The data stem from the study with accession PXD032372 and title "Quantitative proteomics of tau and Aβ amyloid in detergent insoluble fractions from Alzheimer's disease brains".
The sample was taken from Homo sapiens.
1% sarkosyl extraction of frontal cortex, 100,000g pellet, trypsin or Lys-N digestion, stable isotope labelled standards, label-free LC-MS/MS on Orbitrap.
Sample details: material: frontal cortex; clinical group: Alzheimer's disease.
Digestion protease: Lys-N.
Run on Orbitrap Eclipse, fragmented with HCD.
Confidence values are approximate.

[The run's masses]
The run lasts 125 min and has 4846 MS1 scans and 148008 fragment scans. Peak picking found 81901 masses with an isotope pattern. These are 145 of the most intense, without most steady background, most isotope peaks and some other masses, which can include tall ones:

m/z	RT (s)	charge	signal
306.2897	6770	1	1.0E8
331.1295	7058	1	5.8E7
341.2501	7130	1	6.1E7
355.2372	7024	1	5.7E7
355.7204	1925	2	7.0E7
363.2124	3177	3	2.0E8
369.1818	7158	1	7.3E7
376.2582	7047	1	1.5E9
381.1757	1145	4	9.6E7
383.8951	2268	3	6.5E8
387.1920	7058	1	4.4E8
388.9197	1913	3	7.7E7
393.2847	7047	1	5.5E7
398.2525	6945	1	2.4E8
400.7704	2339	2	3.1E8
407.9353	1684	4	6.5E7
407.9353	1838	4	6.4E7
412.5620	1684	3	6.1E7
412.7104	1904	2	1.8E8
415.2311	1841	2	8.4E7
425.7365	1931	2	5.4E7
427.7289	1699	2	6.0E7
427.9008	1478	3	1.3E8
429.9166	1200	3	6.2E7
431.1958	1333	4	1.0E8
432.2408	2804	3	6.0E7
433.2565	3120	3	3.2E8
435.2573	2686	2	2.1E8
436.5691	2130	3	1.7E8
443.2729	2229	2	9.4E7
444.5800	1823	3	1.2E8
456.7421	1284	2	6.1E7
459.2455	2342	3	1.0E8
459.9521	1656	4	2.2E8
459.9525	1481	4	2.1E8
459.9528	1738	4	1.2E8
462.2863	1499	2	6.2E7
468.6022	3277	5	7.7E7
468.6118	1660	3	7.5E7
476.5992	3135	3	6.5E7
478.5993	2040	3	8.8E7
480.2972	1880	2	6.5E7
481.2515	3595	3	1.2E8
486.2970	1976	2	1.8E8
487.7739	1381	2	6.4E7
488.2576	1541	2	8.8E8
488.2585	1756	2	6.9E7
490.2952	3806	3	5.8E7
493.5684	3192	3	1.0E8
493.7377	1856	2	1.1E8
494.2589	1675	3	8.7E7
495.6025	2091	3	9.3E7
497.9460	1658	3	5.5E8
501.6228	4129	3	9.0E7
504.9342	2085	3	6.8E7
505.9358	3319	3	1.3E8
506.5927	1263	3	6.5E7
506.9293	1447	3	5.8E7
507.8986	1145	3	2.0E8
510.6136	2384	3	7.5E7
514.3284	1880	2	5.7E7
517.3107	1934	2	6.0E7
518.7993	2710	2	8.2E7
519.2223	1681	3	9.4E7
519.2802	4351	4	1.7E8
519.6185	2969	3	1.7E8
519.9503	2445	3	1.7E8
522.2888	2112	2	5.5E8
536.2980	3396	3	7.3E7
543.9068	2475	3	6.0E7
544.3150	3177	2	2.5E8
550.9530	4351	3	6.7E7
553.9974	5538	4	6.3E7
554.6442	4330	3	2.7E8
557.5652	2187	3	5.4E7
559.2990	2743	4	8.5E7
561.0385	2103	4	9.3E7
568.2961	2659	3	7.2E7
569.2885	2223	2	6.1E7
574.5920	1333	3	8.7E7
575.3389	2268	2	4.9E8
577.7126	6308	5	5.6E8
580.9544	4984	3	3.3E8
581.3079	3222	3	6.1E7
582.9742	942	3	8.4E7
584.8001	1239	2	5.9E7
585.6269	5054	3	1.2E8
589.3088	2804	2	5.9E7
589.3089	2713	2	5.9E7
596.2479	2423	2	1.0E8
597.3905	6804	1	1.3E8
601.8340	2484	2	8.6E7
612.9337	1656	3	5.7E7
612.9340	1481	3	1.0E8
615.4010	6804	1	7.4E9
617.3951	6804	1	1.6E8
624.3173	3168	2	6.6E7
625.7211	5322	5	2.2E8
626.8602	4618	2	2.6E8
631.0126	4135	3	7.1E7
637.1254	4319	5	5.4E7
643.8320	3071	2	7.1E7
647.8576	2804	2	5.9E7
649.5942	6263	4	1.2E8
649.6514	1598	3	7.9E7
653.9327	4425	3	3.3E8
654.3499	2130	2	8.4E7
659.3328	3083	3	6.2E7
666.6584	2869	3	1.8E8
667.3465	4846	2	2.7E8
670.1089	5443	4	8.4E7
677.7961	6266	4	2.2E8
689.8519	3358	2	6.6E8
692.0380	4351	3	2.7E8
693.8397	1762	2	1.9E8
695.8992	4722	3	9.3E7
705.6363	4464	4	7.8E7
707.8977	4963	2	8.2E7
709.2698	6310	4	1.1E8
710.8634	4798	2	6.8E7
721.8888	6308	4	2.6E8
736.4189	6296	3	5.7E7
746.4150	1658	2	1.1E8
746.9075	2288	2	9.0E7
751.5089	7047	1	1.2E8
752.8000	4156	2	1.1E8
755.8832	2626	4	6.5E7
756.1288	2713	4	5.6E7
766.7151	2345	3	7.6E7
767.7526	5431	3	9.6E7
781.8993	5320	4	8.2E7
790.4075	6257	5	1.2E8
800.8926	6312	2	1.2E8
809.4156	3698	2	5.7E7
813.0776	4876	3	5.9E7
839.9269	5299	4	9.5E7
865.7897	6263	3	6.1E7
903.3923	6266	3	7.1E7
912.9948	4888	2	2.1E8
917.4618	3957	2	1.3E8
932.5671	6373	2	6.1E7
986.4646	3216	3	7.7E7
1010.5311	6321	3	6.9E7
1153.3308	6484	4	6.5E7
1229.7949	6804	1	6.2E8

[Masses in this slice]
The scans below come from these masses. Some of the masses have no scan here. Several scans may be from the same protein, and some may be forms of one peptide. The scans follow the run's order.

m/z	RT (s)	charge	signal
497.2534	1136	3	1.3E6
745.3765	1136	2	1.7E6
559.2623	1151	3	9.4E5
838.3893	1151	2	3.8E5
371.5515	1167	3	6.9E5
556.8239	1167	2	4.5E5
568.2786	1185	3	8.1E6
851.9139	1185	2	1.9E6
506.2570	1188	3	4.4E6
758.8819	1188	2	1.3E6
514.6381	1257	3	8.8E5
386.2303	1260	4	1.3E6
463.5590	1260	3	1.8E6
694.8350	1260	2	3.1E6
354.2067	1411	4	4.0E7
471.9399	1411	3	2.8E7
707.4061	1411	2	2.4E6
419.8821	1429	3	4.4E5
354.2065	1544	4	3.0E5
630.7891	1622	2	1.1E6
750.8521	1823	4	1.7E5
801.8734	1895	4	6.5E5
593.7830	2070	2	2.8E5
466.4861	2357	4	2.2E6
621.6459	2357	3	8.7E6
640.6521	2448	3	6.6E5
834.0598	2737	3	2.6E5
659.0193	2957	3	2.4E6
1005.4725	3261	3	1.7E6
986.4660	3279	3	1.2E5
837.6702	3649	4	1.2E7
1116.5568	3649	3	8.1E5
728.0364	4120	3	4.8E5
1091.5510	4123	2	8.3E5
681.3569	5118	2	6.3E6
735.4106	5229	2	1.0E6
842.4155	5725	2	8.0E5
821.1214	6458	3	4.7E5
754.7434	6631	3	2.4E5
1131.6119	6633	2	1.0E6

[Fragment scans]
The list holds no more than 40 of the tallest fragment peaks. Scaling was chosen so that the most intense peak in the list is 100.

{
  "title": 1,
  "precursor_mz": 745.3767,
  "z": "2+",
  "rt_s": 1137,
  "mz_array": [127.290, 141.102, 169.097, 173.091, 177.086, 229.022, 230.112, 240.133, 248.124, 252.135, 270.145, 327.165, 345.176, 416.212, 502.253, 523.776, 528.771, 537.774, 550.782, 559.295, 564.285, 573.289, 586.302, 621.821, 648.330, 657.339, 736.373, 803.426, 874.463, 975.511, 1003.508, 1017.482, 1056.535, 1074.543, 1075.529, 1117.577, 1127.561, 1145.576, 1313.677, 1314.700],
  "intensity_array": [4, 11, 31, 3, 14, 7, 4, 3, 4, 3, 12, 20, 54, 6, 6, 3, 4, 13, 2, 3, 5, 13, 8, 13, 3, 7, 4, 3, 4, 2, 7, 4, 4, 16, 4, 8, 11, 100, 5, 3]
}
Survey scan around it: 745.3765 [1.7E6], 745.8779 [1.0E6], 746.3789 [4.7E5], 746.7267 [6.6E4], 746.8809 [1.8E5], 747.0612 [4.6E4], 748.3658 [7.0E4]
Match: KKGEGTTTAEAAPATG (prob. 0.90)
From: Neuromodulin (GAP43, P17677)
Annotated peaks: {"internal AP-CO": 141.10, "internal AP": 169.10, "internal TA": 173.09, "y2": 177.09, "y3-H2O": 230.11, "internal AAP": 240.13, "y3": 248.12, "internal PAT-H2O": 252.14, "internal PAT": 270.15, "y4-H2O": 327.17, "y4": 345.18, "y5": 416.21, "b10^2": 502.25, "b11-H2O^2": 528.77, "b11^2": 537.77, "b12-H2O^2": 564.29, "b12^2": 573.29, "b13^2": 621.82, "b14-H2O^2": 648.33, "b14^2": 657.34, "parent-H2O^2": 736.37, "b8": 803.43, "b9": 874.46, "a10": 975.51, "b10": 1003.51, "b11-H2O": 1056.54, "b11": 1074.54, "a12": 1117.58, "b12-H2O": 1127.56, "b12": 1145.58, "b14": 1313.68}

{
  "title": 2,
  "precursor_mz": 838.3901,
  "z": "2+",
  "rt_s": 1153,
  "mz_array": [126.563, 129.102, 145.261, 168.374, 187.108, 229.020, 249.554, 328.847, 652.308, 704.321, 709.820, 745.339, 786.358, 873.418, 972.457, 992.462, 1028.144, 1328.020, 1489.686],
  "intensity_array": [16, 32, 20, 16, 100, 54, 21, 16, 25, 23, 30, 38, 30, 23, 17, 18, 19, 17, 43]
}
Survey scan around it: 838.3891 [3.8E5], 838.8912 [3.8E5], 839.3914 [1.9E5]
Match: KASTDNSPSSKAEDAPA (prob. 0.90)
From: Neuromodulin (GAP43, P17677)
Annotated peaks: {"y2": 187.11, "b13^2": 652.31, "b7": 704.32, "b14^2": 709.82, "b15^2": 745.34, "y10": 972.46, "b15": 1489.69}

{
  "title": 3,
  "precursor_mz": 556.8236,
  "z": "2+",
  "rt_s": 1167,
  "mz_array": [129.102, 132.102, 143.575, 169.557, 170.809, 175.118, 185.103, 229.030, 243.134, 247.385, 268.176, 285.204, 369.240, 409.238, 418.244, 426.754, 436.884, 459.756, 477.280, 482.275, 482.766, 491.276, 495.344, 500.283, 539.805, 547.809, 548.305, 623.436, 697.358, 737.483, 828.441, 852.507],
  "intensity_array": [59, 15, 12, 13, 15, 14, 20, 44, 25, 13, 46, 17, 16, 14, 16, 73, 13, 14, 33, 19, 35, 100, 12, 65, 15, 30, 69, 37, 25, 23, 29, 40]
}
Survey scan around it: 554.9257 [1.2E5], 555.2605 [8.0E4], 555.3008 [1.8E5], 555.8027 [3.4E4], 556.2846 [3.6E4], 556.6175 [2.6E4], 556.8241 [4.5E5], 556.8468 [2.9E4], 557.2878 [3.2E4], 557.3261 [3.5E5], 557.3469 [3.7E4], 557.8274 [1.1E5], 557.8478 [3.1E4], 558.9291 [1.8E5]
Match: KRPLKNDEL (prob. 0.99)
From: Hypoxia up-regulated protein 1 (HYOU1, Q9Y4L1)
Annotated peaks: {"y1": 132.10, "y2-H2O": 243.13, "b2-NH3": 268.18, "b2": 285.20, "b6^2": 369.24, "b7-NH3^2": 418.24, "b7^2": 426.75, "b8-H2O^2": 482.28, "b8-NH3^2": 482.77, "b8^2": 491.28, "b4": 495.34, "parent-H2O^2": 547.81, "parent-NH3^2": 548.31, "b5": 623.44, "b6": 737.48, "y7": 828.44, "b7": 852.51}

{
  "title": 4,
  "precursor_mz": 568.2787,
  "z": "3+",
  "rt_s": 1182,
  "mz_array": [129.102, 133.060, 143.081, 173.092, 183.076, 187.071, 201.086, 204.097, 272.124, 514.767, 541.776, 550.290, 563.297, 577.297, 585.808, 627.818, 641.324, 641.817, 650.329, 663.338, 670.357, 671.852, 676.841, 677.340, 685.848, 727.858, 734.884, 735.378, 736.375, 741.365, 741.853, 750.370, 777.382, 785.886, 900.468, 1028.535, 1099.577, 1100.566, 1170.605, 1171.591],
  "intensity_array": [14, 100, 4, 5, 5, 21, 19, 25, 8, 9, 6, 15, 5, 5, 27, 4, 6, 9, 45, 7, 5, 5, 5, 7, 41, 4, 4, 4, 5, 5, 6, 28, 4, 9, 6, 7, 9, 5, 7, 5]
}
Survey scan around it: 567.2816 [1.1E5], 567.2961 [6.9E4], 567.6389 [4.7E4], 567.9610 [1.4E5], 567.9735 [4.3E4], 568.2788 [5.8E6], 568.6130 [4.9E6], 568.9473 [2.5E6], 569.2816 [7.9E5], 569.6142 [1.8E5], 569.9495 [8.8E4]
Match: KGEKKDDVQAAEAEAN (prob. 0.99)
From: Neuromodulin (GAP43, P17677)
Annotated peaks: {"y1": 133.06, "internal AA": 143.08, "internal AE-CO": 173.09, "internal AE-H2O": 183.08, "y2-NH3": 187.07, "internal AE": 201.09, "y2": 204.10, "internal AAE": 272.12, "b9^2": 514.77, "b10-NH3^2": 541.78, "b10^2": 550.29, "b11-NH3^2": 577.30, "b11^2": 585.81, "b12-H2O^2": 641.32, "b12-NH3^2": 641.82, "b12^2": 650.33, "b13-H2O^2": 676.84, "b13-NH3^2": 677.34, "b13^2": 685.85, "b14-H2O^2": 741.37, "b14-NH3^2": 741.85, "b14^2": 750.37, "b15^2": 785.89, "b8": 900.47, "b9": 1028.54, "b10": 1099.58, "b11": 1170.61}

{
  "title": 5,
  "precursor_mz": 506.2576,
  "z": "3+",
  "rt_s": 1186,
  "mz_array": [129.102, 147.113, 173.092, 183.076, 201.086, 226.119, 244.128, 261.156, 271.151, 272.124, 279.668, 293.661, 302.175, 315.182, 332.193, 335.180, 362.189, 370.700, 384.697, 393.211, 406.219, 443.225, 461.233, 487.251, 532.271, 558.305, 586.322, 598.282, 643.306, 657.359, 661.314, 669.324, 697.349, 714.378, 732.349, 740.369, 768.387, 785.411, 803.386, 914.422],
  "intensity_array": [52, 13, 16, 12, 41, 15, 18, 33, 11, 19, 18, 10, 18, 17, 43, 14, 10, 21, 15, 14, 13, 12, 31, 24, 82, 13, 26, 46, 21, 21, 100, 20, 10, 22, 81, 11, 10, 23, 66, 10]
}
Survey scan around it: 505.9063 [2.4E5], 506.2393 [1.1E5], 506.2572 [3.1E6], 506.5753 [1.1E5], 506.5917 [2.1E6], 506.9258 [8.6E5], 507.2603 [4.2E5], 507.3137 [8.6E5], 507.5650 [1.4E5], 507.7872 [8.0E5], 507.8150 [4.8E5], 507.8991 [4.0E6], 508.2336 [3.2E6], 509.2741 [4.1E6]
Match: KKDDVQAAEAEANK (prob. 0.99)
From: Neuromodulin (GAP43, P17677)
Annotated peaks: {"b2^2": 129.10, "y1": 147.11, "internal AE-CO": 173.09, "internal AE-H2O": 183.08, "internal AE": 201.09, "b4^2": 244.13, "y2": 261.16, "internal AAE": 272.12, "b5^2": 293.66, "y3": 332.19, "b7-NH3^2": 384.70, "b7^2": 393.21, "y4-H2O": 443.23, "y4": 461.23, "b4": 487.25, "y5": 532.27, "b5": 586.32, "y6-H2O": 643.31, "y6": 661.31, "b6-NH3": 697.35, "b6": 714.38, "y7": 732.35, "b7-NH3": 768.39, "b7": 785.41, "y8": 803.39, "y9-NH3": 914.42}

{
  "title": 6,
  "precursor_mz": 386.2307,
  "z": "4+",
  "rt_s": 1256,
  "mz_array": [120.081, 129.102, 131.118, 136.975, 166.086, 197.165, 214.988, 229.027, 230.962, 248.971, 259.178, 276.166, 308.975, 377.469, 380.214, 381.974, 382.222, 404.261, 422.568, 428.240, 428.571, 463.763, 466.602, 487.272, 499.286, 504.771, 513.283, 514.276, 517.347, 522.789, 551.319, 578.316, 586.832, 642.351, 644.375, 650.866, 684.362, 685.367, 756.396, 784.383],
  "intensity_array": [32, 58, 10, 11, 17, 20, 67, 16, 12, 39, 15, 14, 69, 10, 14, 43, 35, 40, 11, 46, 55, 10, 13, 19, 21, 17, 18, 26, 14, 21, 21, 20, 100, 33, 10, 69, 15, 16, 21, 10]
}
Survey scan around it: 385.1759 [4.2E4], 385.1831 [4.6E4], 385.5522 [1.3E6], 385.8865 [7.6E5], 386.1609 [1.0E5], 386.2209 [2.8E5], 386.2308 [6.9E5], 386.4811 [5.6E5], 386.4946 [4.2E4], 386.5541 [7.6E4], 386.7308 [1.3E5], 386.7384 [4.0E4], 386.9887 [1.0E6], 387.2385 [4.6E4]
Match: KIQASFRGHITRK (prob. 0.90)
From: Neuromodulin (GAP43, P17677)
Annotated peaks: {"immonium F": 120.08, "y1-H2O": 129.10, "y4^2": 259.18, "b10^3": 380.21, "parent-NH3^4": 381.97, "parent-NH3^4 M+1": 382.22, "y3": 404.26, "y8-NH3^2": 499.29, "b9-NH3^2": 504.77, "b9^2": 513.28, "y4": 517.35, "y9^2": 551.32, "y10-NH3^2": 578.32, "y10^2": 586.83, "y11-NH3^2": 642.35, "y11^2": 650.87}

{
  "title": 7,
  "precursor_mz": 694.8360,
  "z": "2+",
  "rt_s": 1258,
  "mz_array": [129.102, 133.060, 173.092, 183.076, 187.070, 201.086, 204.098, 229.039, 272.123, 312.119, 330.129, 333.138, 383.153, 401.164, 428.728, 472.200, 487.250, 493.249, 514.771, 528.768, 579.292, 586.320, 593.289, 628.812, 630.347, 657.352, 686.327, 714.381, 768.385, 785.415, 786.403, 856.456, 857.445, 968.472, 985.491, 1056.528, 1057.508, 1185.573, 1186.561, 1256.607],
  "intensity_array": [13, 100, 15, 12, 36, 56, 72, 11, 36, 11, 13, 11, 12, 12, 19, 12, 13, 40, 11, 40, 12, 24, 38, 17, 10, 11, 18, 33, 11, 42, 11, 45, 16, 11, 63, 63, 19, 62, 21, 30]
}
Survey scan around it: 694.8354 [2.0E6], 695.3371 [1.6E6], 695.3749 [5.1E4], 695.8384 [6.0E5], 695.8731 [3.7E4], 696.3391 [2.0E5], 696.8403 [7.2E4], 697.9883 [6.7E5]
Relative to scan 5, the neutral mass is about 128.09 Da lighter. Shared peaks include scan 5's b4, b5, b6 and b7. Moved by the same mass: that scan's y2 to 133.06 (y1 here), y3 to 204.10 (y2 here), y4 to 333.14 (y3 here).
Match: KKDDVQAAEAEAN (prob. 0.99)
From: Neuromodulin (GAP43, P17677)
Annotated peaks: {"y1": 133.06, "internal AE-CO": 173.09, "internal AE-H2O": 183.08, "y2-NH3": 187.07, "internal AE": 201.09, "y2": 204.10, "internal AAE": 272.12, "internal DDV": 330.13, "y3": 333.14, "internal AEAE": 401.16, "b8^2": 428.73, "b4": 487.25, "b9^2": 493.25, "b10^2": 528.77, "b5": 586.32, "b11^2": 593.29, "b12^2": 628.81, "parent-NH3^2": 686.33, "b6": 714.38, "b7-NH3": 768.39, "b7": 785.42, "b8": 856.46, "b9-NH3": 968.47, "b9": 985.49, "b10": 1056.53, "b11": 1185.57, "b12": 1256.61}

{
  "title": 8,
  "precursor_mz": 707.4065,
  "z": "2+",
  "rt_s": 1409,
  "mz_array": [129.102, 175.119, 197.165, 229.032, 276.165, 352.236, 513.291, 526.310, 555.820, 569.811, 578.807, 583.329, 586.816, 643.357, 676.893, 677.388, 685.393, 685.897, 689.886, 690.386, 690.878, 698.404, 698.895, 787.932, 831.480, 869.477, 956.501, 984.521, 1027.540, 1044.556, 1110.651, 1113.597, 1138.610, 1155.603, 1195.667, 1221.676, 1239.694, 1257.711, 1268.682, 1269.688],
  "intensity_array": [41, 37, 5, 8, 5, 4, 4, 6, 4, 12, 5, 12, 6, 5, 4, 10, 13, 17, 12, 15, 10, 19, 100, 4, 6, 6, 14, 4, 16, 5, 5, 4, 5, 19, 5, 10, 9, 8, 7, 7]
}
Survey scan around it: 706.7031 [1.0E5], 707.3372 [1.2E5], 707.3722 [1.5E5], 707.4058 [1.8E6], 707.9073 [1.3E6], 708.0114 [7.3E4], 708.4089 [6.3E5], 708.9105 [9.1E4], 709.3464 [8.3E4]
Relative to scan 6, the neutral mass is about 128.10 Da lighter. The peaks in common include that scan's b9^2. Moved by the same mass, divided by the ion's charge: scan 6's y3 to 276.17 (y2 here), y11^2 to 586.82 (y10^2 here).
Match: KIQASFRGHITR (prob. 0.99)
From: Neuromodulin (GAP43, P17677)
Annotated peaks: {"y1": 175.12, "y2": 276.17, "b3-H2O": 352.24, "b9^2": 513.29, "y4": 526.31, "y5": 583.33, "y10^2": 586.82, "y11^2": 643.36, "parent-H2O^2": 698.40, "parent-NH3^2": 698.90, "b7": 831.48, "y7-NH3": 869.48, "y8-NH3": 956.50, "y9-NH3": 1027.54, "y9": 1044.56, "y10-NH3": 1155.60, "b11-H2O": 1221.68, "b11": 1239.69, "y11-NH3": 1268.68, "y11-NH3 M+1": 1269.69}

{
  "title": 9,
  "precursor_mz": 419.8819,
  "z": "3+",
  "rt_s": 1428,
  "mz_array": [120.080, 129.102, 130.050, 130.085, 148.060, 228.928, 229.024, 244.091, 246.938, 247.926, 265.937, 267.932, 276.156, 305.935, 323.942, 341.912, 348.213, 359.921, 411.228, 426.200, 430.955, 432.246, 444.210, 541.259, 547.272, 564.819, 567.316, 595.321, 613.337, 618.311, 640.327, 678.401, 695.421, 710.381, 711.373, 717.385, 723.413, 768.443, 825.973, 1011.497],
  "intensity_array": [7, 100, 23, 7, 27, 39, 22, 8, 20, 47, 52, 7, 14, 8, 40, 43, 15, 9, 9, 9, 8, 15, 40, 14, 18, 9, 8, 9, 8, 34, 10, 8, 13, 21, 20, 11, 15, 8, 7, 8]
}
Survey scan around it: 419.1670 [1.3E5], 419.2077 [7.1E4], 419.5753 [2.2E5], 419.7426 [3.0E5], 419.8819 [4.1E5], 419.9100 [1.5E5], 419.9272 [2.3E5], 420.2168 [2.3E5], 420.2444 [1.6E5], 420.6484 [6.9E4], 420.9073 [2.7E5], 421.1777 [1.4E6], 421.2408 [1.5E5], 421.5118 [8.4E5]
Match: KDEAPVADGVEK (prob. 0.99)
From: Neuromodulin (GAP43, P17677)
Annotated peaks: {"y1-H2O": 129.10, "y1-NH3": 130.09, "y2": 276.16, "b4-H2O": 426.20, "y4": 432.25, "b4": 444.21, "b5": 541.26, "y5": 547.27, "y6": 618.31, "b6": 640.33, "b7": 711.37, "y7": 717.39}

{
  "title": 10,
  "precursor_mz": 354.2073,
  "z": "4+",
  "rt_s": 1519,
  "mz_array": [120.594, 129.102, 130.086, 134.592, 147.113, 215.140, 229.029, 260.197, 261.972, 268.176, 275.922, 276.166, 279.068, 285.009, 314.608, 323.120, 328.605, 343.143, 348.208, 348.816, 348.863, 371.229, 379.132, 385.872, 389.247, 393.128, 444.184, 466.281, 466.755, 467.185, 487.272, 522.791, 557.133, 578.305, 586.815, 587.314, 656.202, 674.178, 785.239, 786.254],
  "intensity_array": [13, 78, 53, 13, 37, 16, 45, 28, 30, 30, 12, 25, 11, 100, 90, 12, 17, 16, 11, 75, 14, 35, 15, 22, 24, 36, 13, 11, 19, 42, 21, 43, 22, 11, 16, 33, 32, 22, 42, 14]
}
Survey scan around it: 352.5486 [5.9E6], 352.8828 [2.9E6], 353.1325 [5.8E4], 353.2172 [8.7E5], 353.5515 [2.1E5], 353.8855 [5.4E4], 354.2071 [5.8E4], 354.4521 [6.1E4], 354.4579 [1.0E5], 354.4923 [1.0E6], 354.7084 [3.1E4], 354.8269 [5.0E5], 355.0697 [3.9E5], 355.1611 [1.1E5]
Compared with scan 6, this peptide measures about 128.09 Da lighter. Shifted by that mass, divided by the ion's charge: that scan's y3 to 276.17 (y2 here), y4 to 389.25 (y3 here), y9^2 to 487.27 (y8^2 here), y10^2 to 522.79 (y9^2 here), y11^2 to 586.82 (y10^2 here).
Match: KIQASFRGHITR (prob. 0.90)
From: Neuromodulin (GAP43, P17677)
Annotated peaks: {"y2": 276.17, "y9^3": 348.86, "y3": 389.25, "y8^2": 487.27, "y9^2": 522.79, "y10-NH3^2": 578.31, "y10^2": 586.82}

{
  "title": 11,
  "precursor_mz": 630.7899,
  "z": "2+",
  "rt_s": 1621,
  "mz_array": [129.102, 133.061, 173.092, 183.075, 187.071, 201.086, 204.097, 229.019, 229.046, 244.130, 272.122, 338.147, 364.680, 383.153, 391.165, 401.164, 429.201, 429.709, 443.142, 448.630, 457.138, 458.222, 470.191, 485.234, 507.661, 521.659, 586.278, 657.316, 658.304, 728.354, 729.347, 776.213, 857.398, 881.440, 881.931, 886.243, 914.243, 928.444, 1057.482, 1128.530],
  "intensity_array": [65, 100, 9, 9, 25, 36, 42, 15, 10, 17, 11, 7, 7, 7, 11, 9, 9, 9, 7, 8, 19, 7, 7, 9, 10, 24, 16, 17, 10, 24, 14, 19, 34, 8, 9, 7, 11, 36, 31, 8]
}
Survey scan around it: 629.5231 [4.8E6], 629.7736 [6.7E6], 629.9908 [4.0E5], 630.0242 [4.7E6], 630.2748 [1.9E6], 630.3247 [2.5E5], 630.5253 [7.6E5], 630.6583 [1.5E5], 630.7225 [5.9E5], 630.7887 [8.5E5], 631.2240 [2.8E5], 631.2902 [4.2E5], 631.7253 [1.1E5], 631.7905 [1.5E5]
Relative to scan 7, this peptide measures about 128.09 Da lighter. Recurring here: that scan's y1 and y2. Moved by the same mass, divided by the ion's charge: that scan's b5 to 458.22 (b4 here), b6 to 586.28 (b5 here), b7 to 657.32 (b6 here), b8 to 728.35 (b7 here), b8^2 to 364.68 (b7^2 here).
Match: KDDVQAAEAEAN (prob. 0.99)
From: Neuromodulin (GAP43, P17677)
Annotated peaks: {"y1": 133.06, "internal AE-CO": 173.09, "internal AE-H2O": 183.08, "y2-NH3": 187.07, "internal AE": 201.09, "y2": 204.10, "b2": 244.13, "internal AAE": 272.12, "b7^2": 364.68, "internal AEAE": 401.16, "b8^2": 429.20, "b4": 458.22, "b5": 586.28, "b6": 657.32, "b7": 728.35, "b8": 857.40, "b9": 928.44, "b10": 1057.48, "b11": 1128.53}

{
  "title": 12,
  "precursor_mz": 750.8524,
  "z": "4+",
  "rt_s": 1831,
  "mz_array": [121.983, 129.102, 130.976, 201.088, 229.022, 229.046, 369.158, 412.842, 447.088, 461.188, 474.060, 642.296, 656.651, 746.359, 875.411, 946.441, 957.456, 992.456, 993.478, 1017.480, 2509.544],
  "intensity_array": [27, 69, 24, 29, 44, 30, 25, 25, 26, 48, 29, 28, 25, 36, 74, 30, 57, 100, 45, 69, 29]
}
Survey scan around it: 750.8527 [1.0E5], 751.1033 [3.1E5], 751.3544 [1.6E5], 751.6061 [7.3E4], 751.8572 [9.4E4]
Match: KGEGTTTAEAAPATGSKPDEPGKAGETPSEE (prob. 0.60)
From: Neuromodulin (GAP43, P17677), if the peptide is right
Annotated peaks: {"internal AE": 201.09, "y4": 461.19, "b8": 746.36, "b9": 875.41, "b10": 946.44, "y20^2": 992.46, "b11": 1017.48}

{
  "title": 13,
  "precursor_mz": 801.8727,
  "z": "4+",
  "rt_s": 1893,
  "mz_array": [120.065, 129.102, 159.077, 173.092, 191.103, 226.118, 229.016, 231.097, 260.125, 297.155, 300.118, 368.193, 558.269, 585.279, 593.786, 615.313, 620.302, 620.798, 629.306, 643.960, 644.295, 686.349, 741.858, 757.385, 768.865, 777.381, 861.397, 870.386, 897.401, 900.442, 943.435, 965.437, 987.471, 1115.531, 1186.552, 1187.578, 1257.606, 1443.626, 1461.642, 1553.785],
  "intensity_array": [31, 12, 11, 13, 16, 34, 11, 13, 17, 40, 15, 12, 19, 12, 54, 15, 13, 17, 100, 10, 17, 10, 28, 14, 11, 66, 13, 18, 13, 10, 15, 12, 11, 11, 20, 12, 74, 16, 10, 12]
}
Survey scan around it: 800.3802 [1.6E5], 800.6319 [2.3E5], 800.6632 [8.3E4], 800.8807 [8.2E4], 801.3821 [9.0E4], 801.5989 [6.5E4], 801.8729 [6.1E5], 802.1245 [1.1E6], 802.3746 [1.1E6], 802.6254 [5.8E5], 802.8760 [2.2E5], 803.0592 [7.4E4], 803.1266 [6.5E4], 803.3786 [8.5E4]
Match: KKGEGDAATEQAAPQAPASSEEKAGSAETESAT (prob. 0.90)
From: Neuromodulin (GAP43, P17677)
Annotated peaks: {"y1": 120.07, "b2^2": 129.10, "internal AS": 159.08, "y2-H2O": 173.09, "y2": 191.10, "internal PQ": 226.12, "internal TE": 231.10, "y3-H2O": 260.13, "internal APQ": 297.16, "internal QAAP": 368.19, "b11^2": 558.27, "b12-NH3^2": 585.28, "b12^2": 593.79, "b6": 615.31, "b13-H2O^2": 620.30, "b13-NH3^2": 620.80, "b13^2": 629.31, "b7": 686.35, "b15^2": 741.86, "b8": 757.39, "b16-NH3^2": 768.87, "b16^2": 777.38, "y20-H2O^2": 965.44, "b10": 987.47, "b11": 1115.53, "b12": 1186.55, "b13": 1257.61}

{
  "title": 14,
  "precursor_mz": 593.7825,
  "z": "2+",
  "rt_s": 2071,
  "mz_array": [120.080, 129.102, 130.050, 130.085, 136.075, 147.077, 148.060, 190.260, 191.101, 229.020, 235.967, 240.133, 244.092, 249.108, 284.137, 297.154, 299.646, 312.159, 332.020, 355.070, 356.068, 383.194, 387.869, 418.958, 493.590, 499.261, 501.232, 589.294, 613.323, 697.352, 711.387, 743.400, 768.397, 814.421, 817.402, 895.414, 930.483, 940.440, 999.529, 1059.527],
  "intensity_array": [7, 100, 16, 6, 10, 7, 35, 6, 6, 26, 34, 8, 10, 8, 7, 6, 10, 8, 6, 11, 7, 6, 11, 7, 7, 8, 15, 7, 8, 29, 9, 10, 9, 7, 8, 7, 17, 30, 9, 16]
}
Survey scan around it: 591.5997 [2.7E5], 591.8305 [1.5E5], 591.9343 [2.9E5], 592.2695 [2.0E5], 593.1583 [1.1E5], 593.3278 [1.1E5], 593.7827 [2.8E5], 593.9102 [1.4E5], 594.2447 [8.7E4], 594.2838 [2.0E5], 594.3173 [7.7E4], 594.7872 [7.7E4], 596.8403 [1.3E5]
Match: KDE[Carbamidomethyl]APVADGVE (prob. 0.40); else KD[Carbamidomethyl]EAPVADGVE (prob. 0.30)
Positional isomers that this scan does not fully resolve.
From: Neuromodulin (GAP43, P17677), if the peptide is right
Annotated peaks, taking the likeliest candidate: {"y1-H2O": 130.05, "y1": 148.06, "internal ADG": 244.09, "b5^2": 299.65, "internal PVAD": 383.19, "b4": 501.23, "y6": 589.29, "b6": 697.35, "b7": 768.40, "b9": 940.44}

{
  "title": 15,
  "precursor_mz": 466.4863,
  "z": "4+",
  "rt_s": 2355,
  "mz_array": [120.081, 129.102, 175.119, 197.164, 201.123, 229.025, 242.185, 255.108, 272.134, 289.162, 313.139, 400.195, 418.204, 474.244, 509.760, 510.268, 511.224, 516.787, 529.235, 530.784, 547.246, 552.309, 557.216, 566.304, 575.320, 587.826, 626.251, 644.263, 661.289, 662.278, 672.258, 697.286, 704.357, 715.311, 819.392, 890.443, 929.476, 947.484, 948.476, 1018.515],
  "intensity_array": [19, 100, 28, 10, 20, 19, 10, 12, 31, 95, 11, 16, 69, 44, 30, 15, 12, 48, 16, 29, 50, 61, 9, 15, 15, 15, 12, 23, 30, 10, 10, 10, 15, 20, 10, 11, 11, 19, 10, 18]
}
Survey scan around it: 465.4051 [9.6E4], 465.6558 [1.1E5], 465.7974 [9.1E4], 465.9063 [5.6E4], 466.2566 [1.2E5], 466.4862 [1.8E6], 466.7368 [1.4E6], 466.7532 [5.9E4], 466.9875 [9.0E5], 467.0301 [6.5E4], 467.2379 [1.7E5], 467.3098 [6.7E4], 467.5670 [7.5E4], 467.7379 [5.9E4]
Match: KIGFEEKDIAANEENR (prob. 0.99)
From: Adapter SH3BGRL (SH3BGRL, O75368)
Annotated peaks: {"immonium F": 120.08, "y1": 175.12, "b2": 242.19, "y2-NH3": 272.13, "y2": 289.16, "y3-H2O": 400.20, "y3": 418.20, "b8^2": 474.24, "y4-H2O": 529.24, "b9^2": 530.78, "y4": 547.25, "b10^2": 566.30, "b5": 575.32, "y5-NH3": 644.26, "y5": 661.29, "b6": 704.36, "b8-H2O": 929.48, "b8": 947.48}

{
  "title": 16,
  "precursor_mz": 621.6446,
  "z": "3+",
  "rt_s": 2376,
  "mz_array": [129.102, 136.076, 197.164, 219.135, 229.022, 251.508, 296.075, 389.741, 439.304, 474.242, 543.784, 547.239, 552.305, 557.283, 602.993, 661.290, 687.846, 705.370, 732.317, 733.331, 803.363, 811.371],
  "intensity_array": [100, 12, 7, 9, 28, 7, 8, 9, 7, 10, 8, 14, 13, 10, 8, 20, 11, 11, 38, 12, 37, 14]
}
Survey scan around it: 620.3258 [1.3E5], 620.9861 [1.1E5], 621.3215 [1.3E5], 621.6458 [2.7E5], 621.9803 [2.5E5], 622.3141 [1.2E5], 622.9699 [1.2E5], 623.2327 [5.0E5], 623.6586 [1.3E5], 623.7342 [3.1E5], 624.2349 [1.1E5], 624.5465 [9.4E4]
The same neutral mass as scan 15, in a different charge state and at about the same time. The peaks in common include scan 15's b8^2, y4 and y5.
Match: KIGFEEKDIAANEENR (prob. 0.90)
From: Adapter SH3BGRL (SH3BGRL, O75368)
Annotated peaks: {"b8^2": 474.24, "y4": 547.24, "y5": 661.29, "y6": 732.32, "y7": 803.36, "y14^2": 811.37}

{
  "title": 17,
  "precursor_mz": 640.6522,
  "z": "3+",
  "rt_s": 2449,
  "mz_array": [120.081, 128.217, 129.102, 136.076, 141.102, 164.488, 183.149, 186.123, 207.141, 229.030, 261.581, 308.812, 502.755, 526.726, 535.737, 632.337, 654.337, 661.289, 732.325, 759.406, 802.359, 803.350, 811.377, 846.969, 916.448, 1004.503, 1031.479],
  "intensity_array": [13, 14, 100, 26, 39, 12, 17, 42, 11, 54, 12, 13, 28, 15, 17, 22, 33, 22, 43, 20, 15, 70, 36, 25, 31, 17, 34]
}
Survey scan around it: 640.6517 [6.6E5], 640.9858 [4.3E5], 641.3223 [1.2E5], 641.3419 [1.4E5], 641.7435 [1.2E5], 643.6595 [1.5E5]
Match: [Carbamidomethyl]-KIGFEEKDIAANEENR (prob. 0.20); else K[Carbamidomethyl]IGFEEKDIAANEENR (prob. 0.15)
Positional isomers that this scan does not fully resolve.
From: Adapter SH3BGRL (SH3BGRL, O75368), if the peptide is right
Annotated peaks, taking the likeliest candidate: {"immonium F": 120.08, "b2-H2O^2": 141.10, "b1": 186.12, "b8^2": 502.76, "b5": 632.34, "y5": 661.29, "y6": 732.33, "y14^2": 811.38, "y8": 916.45, "b8": 1004.50, "y9": 1031.48}

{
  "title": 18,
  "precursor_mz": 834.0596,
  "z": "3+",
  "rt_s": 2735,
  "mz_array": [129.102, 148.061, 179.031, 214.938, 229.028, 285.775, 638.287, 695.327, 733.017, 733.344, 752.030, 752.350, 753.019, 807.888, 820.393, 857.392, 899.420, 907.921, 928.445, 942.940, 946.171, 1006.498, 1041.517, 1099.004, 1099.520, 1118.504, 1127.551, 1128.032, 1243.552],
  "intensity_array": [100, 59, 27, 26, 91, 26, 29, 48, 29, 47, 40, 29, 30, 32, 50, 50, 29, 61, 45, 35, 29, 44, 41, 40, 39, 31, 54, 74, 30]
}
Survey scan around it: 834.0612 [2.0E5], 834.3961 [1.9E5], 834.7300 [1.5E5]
Match: KDDVQAAEAEAN[Deamidated]KKDEAPVADGVE (prob. 0.85)
From: Neuromodulin (GAP43, P17677)
Annotated peaks: {"y1": 148.06, "y22^3": 753.02, "b15^2": 807.89, "b8": 857.39, "b17-NH3^2": 899.42, "b17^2": 907.92, "b9": 928.45, "b20^2": 1041.52, "b21^2": 1099.00, "b22-H2O^2": 1118.50, "b12": 1243.55}

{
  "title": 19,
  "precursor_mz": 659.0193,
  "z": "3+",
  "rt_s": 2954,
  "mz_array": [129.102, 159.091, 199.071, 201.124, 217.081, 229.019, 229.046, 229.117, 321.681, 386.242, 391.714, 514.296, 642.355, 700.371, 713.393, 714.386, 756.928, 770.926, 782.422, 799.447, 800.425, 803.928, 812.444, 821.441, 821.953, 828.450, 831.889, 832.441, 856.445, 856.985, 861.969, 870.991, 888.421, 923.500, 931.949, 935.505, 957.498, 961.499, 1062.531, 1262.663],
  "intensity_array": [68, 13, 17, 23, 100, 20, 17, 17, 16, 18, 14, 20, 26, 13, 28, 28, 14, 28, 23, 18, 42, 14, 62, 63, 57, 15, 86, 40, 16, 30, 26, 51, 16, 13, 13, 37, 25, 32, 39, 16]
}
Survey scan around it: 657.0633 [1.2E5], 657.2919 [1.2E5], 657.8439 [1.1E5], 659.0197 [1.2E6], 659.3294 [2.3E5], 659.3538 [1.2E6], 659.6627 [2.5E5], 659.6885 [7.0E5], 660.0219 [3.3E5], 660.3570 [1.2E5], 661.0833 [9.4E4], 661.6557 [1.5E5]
Match: KSVAQQASLTEQRLTVES (prob. 0.99)
From: Rap1 GTPase-GDP dissociation stimulator 1 (RAP1GDS1, P52306)
Annotated peaks: {"internal SL": 201.12, "y2-H2O": 217.08, "internal VE": 229.12, "b6^2": 321.68, "b4": 386.24, "b8-H2O^2": 391.71, "b5": 514.30, "b6": 642.36, "b7": 713.39, "b13^2": 714.39, "b14^2": 770.93, "b8-H2O": 782.42, "b8": 800.43, "b15-H2O^2": 812.44, "b15^2": 821.44, "y7": 832.44, "b16-H2O^2": 861.97, "b16^2": 870.99, "b17^2": 935.51, "y8": 961.50, "y9": 1062.53, "y11": 1262.66}

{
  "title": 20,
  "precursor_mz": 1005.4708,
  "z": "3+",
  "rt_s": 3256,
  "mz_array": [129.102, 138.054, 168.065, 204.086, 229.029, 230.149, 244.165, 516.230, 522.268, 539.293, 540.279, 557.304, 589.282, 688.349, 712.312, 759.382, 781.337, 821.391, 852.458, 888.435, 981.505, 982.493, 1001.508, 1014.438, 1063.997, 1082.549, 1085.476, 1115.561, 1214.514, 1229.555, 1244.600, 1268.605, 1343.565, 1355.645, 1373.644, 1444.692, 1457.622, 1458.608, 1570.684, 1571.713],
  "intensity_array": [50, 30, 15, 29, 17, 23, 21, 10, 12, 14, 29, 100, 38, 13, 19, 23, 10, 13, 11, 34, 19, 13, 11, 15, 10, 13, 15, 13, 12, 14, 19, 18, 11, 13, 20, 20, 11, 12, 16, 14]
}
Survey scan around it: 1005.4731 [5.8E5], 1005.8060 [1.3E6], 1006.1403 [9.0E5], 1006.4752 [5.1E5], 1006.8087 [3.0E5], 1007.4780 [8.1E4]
Match: [Carbamidomethyl]-KATAQPPTETGESSQAEENIEAVDETKP (prob. 0.25); else K[Carbamidomethyl]ATAQPPTETGESSQAEENIEAVDETKP (prob. 0.05)
Positional isomers that this scan does not fully resolve.
From: Neuromodulin (GAP43, P17677), if the peptide is right
Annotated peaks, taking the likeliest candidate: {"internal TK": 230.15, "y2": 244.17, "b5-H2O": 539.29, "b5-NH3": 540.28, "b5": 557.30, "y5": 589.28, "y6": 688.35, "y7": 759.38, "b16^2": 821.39, "b8": 852.46, "y8": 888.44, "b9": 981.51, "y9": 1001.51, "b20^2": 1064.00, "b10": 1082.55, "y10": 1115.56, "y23^2": 1229.56, "y11": 1244.60, "b12": 1268.61, "b13": 1355.65, "y12": 1373.64, "y13": 1444.69}

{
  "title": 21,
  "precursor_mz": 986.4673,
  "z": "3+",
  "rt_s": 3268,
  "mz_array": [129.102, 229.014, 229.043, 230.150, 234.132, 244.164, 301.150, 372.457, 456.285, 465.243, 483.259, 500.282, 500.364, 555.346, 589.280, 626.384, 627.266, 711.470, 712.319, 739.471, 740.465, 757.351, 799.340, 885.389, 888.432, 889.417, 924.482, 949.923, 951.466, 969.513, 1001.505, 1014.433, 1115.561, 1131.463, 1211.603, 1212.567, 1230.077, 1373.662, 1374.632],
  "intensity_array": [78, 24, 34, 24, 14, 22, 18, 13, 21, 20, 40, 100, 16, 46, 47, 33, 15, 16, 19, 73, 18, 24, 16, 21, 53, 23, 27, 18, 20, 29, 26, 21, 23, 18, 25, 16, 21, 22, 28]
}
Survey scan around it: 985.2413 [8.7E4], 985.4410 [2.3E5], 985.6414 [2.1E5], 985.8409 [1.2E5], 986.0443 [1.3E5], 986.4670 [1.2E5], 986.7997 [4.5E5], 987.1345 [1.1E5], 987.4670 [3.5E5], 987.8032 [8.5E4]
Match: KATAQPPTETGESSQAEENIEAVDETKP (prob. 0.90)
From: Neuromodulin (GAP43, P17677)
Annotated peaks: {"y2": 244.16, "internal TAQ": 301.15, "b5-NH3": 483.26, "b5": 500.28, "y5": 589.28, "b15^2": 757.35, "y8": 888.43, "b9": 924.48, "y9": 1001.51, "y10": 1115.56, "b12": 1211.60, "y12": 1373.66}

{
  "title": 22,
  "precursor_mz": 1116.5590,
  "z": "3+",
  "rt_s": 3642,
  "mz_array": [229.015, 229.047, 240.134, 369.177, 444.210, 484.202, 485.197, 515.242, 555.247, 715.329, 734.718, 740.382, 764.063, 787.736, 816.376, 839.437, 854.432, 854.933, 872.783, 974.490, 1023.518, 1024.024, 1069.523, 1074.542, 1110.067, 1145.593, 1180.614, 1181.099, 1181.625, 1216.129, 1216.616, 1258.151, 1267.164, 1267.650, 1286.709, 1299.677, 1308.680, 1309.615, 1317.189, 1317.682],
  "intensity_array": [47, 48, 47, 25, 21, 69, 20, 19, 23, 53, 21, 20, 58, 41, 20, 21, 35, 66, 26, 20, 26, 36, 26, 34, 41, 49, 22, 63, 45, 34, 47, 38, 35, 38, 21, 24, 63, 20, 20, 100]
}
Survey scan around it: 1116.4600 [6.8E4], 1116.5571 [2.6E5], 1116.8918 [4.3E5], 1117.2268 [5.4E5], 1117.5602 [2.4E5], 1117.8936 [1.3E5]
Match: KAEDAPAKEEPKQADVPAAVTAAAATTPAAEDAAA (prob. 0.90)
From: Neuromodulin (GAP43, P17677)
Annotated peaks: {"internal APA": 240.13, "internal PAAE": 369.18, "b4": 444.21, "internal PAAED": 484.20, "b5": 515.24, "y8": 715.33, "y9": 816.38, "b16^2": 854.43, "b16^2 M+1": 854.93, "b10": 1069.52, "b24^2": 1180.61, "b25^2": 1216.13, "b26-NH3^2": 1258.15, "b27-NH3^2": 1308.68, "b27^2": 1317.19}

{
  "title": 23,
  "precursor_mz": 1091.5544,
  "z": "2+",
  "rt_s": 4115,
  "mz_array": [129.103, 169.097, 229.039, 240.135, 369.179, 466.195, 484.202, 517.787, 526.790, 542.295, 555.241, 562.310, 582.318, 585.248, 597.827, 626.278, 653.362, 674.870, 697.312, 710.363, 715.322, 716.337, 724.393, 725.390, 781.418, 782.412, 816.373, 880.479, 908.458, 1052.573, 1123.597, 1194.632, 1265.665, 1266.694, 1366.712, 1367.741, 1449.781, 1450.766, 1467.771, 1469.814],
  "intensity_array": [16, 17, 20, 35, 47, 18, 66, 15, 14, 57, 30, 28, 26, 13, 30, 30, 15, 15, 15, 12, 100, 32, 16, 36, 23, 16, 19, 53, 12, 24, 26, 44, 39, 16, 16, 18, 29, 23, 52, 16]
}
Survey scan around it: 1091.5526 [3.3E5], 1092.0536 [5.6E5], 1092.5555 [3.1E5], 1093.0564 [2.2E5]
Against scan 22, this peptide measures about 1165.56 Da lighter. Shared peaks include that scan's y8 and y9. Moved by the same mass, divided by the ion's charge: that scan's b24^2 to 597.83 (b13^2 here).
Match: KQADVPAAVTAAAATTPAAEDAAA (prob. 0.90)
From: Neuromodulin (GAP43, P17677)
Annotated peaks: {"internal PA": 169.10, "b2-NH3": 240.14, "internal PAAED": 484.20, "b5": 542.30, "internal PAAEDA": 555.24, "b12^2": 562.31, "b13^2": 597.83, "b15-H2O^2": 674.87, "y8-H2O": 697.31, "y8": 715.32, "b16-H2O^2": 725.39, "b8": 781.42, "y9": 816.37, "b9": 880.48, "b11": 1052.57, "b12": 1123.60, "b13": 1194.63, "b14": 1265.67, "b15": 1366.71, "b16-H2O": 1449.78, "b16-NH3": 1450.77, "b16": 1467.77}

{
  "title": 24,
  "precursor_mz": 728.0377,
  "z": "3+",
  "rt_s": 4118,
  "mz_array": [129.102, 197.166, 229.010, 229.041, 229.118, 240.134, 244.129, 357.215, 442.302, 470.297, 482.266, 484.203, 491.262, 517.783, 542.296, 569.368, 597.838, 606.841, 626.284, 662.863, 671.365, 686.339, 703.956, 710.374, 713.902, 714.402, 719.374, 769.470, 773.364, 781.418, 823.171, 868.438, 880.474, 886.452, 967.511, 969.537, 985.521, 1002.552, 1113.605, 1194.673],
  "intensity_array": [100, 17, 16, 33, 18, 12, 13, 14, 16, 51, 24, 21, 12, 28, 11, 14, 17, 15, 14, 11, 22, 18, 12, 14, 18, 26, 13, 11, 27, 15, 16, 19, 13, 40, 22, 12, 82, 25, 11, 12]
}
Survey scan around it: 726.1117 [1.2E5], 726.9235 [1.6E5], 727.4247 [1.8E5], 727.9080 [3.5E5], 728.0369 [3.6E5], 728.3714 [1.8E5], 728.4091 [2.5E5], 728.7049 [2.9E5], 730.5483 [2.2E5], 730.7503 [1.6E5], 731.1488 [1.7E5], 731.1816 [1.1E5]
Same neutral mass as scan 23, in a different charge state and at about the same time. The peaks in common include scan 23's b5, b8, b9 and b13^2.
Match: KQADVPAAVTAAAATTPAAEDAAA (prob. 0.60)
From: Neuromodulin (GAP43, P17677), if the peptide is right
Annotated peaks: {"b2-NH3": 240.13, "b10-H2O^2": 482.27, "b11-H2O^2": 517.78, "b5": 542.30, "b13^2": 597.84, "b7": 710.37, "b8": 781.42, "b9": 880.47}

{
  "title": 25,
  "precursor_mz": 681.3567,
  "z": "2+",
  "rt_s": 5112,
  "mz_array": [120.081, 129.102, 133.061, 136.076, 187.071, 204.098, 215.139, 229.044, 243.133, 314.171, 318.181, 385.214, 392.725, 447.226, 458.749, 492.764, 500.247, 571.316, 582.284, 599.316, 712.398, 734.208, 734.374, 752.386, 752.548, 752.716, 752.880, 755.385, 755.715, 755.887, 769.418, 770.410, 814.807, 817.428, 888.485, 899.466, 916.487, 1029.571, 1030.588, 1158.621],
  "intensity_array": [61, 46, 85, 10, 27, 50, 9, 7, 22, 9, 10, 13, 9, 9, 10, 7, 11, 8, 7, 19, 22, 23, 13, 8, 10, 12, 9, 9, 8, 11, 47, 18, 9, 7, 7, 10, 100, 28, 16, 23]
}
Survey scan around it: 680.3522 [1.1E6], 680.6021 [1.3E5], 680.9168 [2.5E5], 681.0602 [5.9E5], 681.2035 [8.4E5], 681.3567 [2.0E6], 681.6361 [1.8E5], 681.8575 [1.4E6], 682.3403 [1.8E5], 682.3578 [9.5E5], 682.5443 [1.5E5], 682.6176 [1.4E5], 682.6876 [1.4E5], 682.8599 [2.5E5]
Match: KQQDVLGFLEAN (prob. 0.99)
From: Adapter SH3BGRL (SH3BGRL, O75368)
Annotated peaks: {"immonium F": 120.08, "y1": 133.06, "y2-NH3": 187.07, "y2": 204.10, "internal LE-CO": 215.14, "internal LE": 243.13, "internal LEA": 314.17, "internal LGF": 318.18, "b3": 385.21, "internal GFLE": 447.23, "b8^2": 458.75, "b4": 500.25, "a5": 571.32, "b5-NH3": 582.28, "b5": 599.32, "b6": 712.40, "b7-NH3": 752.39, "b7": 769.42, "b8-NH3": 899.47, "b8": 916.49, "b9": 1029.57, "b10": 1158.62}

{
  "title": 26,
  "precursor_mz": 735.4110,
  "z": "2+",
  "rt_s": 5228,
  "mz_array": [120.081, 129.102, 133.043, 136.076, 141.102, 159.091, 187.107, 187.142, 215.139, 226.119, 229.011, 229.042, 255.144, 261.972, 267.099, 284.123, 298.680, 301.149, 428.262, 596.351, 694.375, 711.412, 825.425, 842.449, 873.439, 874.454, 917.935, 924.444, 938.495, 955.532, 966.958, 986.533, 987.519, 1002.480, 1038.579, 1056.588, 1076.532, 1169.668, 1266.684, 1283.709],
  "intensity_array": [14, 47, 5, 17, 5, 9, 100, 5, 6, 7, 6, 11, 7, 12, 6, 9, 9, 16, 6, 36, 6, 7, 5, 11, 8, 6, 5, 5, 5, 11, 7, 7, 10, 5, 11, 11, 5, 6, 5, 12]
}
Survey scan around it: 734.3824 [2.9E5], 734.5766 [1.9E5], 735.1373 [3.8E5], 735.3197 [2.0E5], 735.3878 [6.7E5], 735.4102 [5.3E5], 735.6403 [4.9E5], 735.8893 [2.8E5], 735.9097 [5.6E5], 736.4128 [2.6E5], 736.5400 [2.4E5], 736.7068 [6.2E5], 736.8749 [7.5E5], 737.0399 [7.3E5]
Match: KNLINQMLTINPA (prob. 0.99)
From: Calcium/calmodulin-dependent protein kinase type II subunit beta (CAMK2B, Q13554) (or a close relative)
Annotated peaks: {"y2": 187.11, "internal LT-CO": 187.14, "internal LT": 215.14, "b2-NH3": 226.12, "y3-NH3": 284.12, "y3": 301.15, "b6": 711.41, "b7-NH3": 825.43, "b7": 842.45, "b8": 955.53, "b9-H2O": 1038.58, "b9": 1056.59, "b10": 1169.67, "b11-NH3": 1266.68, "b11": 1283.71}
Looks chimeric with: KGYLGPEQLPDC[Carbamidomethyl]LKGC[Carbamidomethyl]DVVVIPAGVPR, charge 4, m/z 735.14; its peaks: y4 428.26, y6 596.35, b8 873.44, b9 986.53

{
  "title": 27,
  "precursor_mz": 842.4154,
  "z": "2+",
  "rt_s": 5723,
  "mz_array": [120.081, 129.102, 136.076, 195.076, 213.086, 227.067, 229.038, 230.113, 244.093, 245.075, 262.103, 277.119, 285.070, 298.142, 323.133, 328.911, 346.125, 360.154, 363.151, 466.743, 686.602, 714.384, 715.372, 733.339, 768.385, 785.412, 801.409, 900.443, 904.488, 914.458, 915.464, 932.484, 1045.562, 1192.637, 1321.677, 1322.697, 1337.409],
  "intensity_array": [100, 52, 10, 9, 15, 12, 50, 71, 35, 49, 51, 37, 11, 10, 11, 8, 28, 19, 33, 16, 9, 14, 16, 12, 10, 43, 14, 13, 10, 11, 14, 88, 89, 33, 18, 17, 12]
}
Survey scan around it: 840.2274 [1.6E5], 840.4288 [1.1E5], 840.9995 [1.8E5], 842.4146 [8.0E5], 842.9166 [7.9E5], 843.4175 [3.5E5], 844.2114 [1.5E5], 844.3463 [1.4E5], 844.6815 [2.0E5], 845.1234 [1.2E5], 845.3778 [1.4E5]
Match: KAANSLEAFIFETQD (prob. 0.99)
From: Hypoxia up-regulated protein 1 (HYOU1, Q9Y4L1)
Annotated peaks: {"immonium F": 120.08, "internal TQ": 230.11, "y2-H2O": 244.09, "y2-NH3": 245.08, "y2": 262.10, "internal FE": 277.12, "y3-NH3": 346.13, "y3": 363.15, "b9^2": 466.74, "b7": 714.38, "b8-NH3": 768.39, "b8": 785.41, "a9": 904.49, "b9-NH3": 915.46, "b9": 932.48, "b10": 1045.56, "b11": 1192.64, "b12": 1321.68}

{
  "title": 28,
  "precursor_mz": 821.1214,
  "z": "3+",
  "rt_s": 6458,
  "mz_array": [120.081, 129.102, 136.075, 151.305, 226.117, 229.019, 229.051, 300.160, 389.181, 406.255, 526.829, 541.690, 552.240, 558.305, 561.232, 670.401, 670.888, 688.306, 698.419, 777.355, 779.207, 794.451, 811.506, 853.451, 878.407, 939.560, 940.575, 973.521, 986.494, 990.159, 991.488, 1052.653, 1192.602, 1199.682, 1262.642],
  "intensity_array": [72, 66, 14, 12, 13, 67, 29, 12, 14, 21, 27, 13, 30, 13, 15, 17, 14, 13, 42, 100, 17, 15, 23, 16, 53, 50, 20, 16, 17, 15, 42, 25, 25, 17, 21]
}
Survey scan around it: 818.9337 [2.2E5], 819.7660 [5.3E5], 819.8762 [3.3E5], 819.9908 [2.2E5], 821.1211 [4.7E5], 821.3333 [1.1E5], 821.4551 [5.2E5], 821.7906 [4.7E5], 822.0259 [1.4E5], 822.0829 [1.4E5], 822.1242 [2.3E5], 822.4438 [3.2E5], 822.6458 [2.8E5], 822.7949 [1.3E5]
Match: KIQASGILQLFASLLTPQSSC[Carbamidomethyl]KA (prob. 0.90)
From: Rap1 GTPase-GDP dissociation stimulator 1 (RAP1GDS1, P52306)
Annotated peaks: {"immonium F": 120.08, "internal PQ": 226.12, "y7^2": 389.18, "b8^2": 406.26, "b10^2": 526.83, "y5": 552.24, "b13-H2O^2": 670.40, "b13-NH3^2": 670.89, "internal PQSSC[Carbamidomethyl]K": 688.31, "b7": 698.42, "y7": 777.36, "b8": 811.51, "y8": 878.41, "b9": 939.56, "y9": 991.49, "b10": 1052.65, "y12": 1262.64}

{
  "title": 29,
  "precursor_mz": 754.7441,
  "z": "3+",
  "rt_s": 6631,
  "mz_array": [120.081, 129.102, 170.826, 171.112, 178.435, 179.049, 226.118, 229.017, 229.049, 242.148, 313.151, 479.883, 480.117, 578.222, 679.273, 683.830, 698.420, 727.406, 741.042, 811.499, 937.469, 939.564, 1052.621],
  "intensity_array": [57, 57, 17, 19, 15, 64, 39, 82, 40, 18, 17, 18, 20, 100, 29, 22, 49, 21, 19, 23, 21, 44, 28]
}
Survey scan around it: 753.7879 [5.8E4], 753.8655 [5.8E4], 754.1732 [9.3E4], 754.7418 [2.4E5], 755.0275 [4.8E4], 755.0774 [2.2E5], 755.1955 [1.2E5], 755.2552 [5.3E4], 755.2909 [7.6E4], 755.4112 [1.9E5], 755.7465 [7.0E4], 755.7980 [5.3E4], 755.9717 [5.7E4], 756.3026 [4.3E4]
Compared with scan 28, this peptide measures about 199.13 Da lighter. Recurring here: scan 28's b7, b8 and b9. Moved by the same mass: scan 28's y7 to 578.22 (y5 here), y8 to 679.27 (y6 here).
Match: KIQASGILQLFASLLTPQSSC[Carbamidomethyl] (prob. 0.90)
From: Rap1 GTPase-GDP dissociation stimulator 1 (RAP1GDS1, P52306)
Annotated peaks: {"immonium F": 120.08, "internal GI": 171.11, "y1": 179.05, "internal PQ": 226.12, "internal IQ": 242.15, "internal PQS": 313.15, "y5": 578.22, "y6": 679.27, "b7": 698.42, "b8": 811.50, "b9": 939.56}

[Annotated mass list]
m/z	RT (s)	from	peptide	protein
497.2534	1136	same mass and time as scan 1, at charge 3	KKGEGTTTAEAAPATG	GAP43
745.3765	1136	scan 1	KKGEGTTTAEAAPATG	GAP43
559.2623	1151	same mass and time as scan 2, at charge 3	KASTDNSPSSKAEDAPA	GAP43
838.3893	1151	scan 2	KASTDNSPSSKAEDAPA	GAP43
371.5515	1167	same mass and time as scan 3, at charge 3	KRPLKNDEL	HYOU1
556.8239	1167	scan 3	KRPLKNDEL	HYOU1
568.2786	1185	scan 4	KGEKKDDVQAAEAEAN	GAP43
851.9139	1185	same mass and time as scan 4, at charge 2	KGEKKDDVQAAEAEAN	GAP43
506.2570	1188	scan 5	KKDDVQAAEAEANK	GAP43
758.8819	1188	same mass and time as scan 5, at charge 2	KKDDVQAAEAEANK	GAP43
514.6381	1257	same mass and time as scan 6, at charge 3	KIQASFRGHITRK	GAP43
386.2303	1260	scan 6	KIQASFRGHITRK	GAP43
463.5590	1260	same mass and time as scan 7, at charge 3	KKDDVQAAEAEAN	GAP43
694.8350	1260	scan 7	KKDDVQAAEAEAN	GAP43
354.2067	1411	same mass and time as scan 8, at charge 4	KIQASFRGHITR	GAP43
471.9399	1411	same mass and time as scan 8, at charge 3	KIQASFRGHITR	GAP43
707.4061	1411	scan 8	KIQASFRGHITR	GAP43
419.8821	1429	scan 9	KDEAPVADGVEK	GAP43
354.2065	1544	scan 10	KIQASFRGHITR	GAP43
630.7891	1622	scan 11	KDDVQAAEAEAN	GAP43
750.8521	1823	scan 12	KGEGTTTAEAAPATGSKPDEPGKAGETPSEE (uncertain)	GAP43, if the peptide is right
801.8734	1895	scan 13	KKGEGDAATEQAAPQAPASSEEKAGSAETESAT	GAP43
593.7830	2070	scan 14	KDE[Carbamidomethyl]APVADGVE (only a guess)	GAP43, if the peptide is right
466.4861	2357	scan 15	KIGFEEKDIAANEENR	SH3BGRL
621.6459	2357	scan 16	KIGFEEKDIAANEENR	SH3BGRL
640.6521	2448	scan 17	[Carbamidomethyl]-KIGFEEKDIAANEENR (only a guess)	SH3BGRL, if the peptide is right
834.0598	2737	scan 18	KDDVQAAEAEAN[Deamidated]KKDEAPVADGVE	GAP43
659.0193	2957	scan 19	KSVAQQASLTEQRLTVES	RAP1GDS1
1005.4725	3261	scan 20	[Carbamidomethyl]-KATAQPPTETGESSQAEENIEAVDETKP (only a guess)	GAP43, if the peptide is right
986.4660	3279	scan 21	KATAQPPTETGESSQAEENIEAVDETKP	GAP43
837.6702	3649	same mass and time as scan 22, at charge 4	KAEDAPAKEEPKQADVPAAVTAAAATTPAAEDAAA	GAP43
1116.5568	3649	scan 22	KAEDAPAKEEPKQADVPAAVTAAAATTPAAEDAAA	GAP43
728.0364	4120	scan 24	KQADVPAAVTAAAATTPAAEDAAA (uncertain)	GAP43, if the peptide is right
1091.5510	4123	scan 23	KQADVPAAVTAAAATTPAAEDAAA	GAP43
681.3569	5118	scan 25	KQQDVLGFLEAN	SH3BGRL
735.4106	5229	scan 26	KNLINQMLTINPA	CAMK2B (or a close relative)
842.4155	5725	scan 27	KAANSLEAFIFETQD	HYOU1
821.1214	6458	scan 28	KIQASGILQLFASLLTPQSSC[Carbamidomethyl]KA	RAP1GDS1
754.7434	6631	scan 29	KIQASGILQLFASLLTPQSSC[Carbamidomethyl]	RAP1GDS1
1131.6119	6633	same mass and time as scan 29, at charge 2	KIQASGILQLFASLLTPQSSC[Carbamidomethyl]	RAP1GDS1

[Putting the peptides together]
- Scans 1, 2, 4, 5, 6, 7, 8, 9, 10, 11, 13, 18, 21, 22 and 23: 14 peptides of Neuromodulin (GAP43, P17677). These scans cover residues 37-49, 52-95 and 112-217 of its 238 residues. Scans 12, 14, 20 and 24 may belong here too.
- Scans 3 and 27: 2 peptides of Hypoxia up-regulated protein 1 (HYOU1, Q9Y4L1). These scans cover residues 738-752 and 991-999 of its 999 residues.
- Scans 15, 16 and 25: 2 peptides of Adapter SH3BGRL (SH3BGRL, O75368). These scans cover residues 19-46 of its 114 residues. Scan 17 may belong here too.
- Scans 19, 28 and 29: 3 peptides of Rap1 GTPase-GDP dissociation stimulator 1 (RAP1GDS1, P52306). These scans cover residues 44-66 and 590-607 of its 607 residues.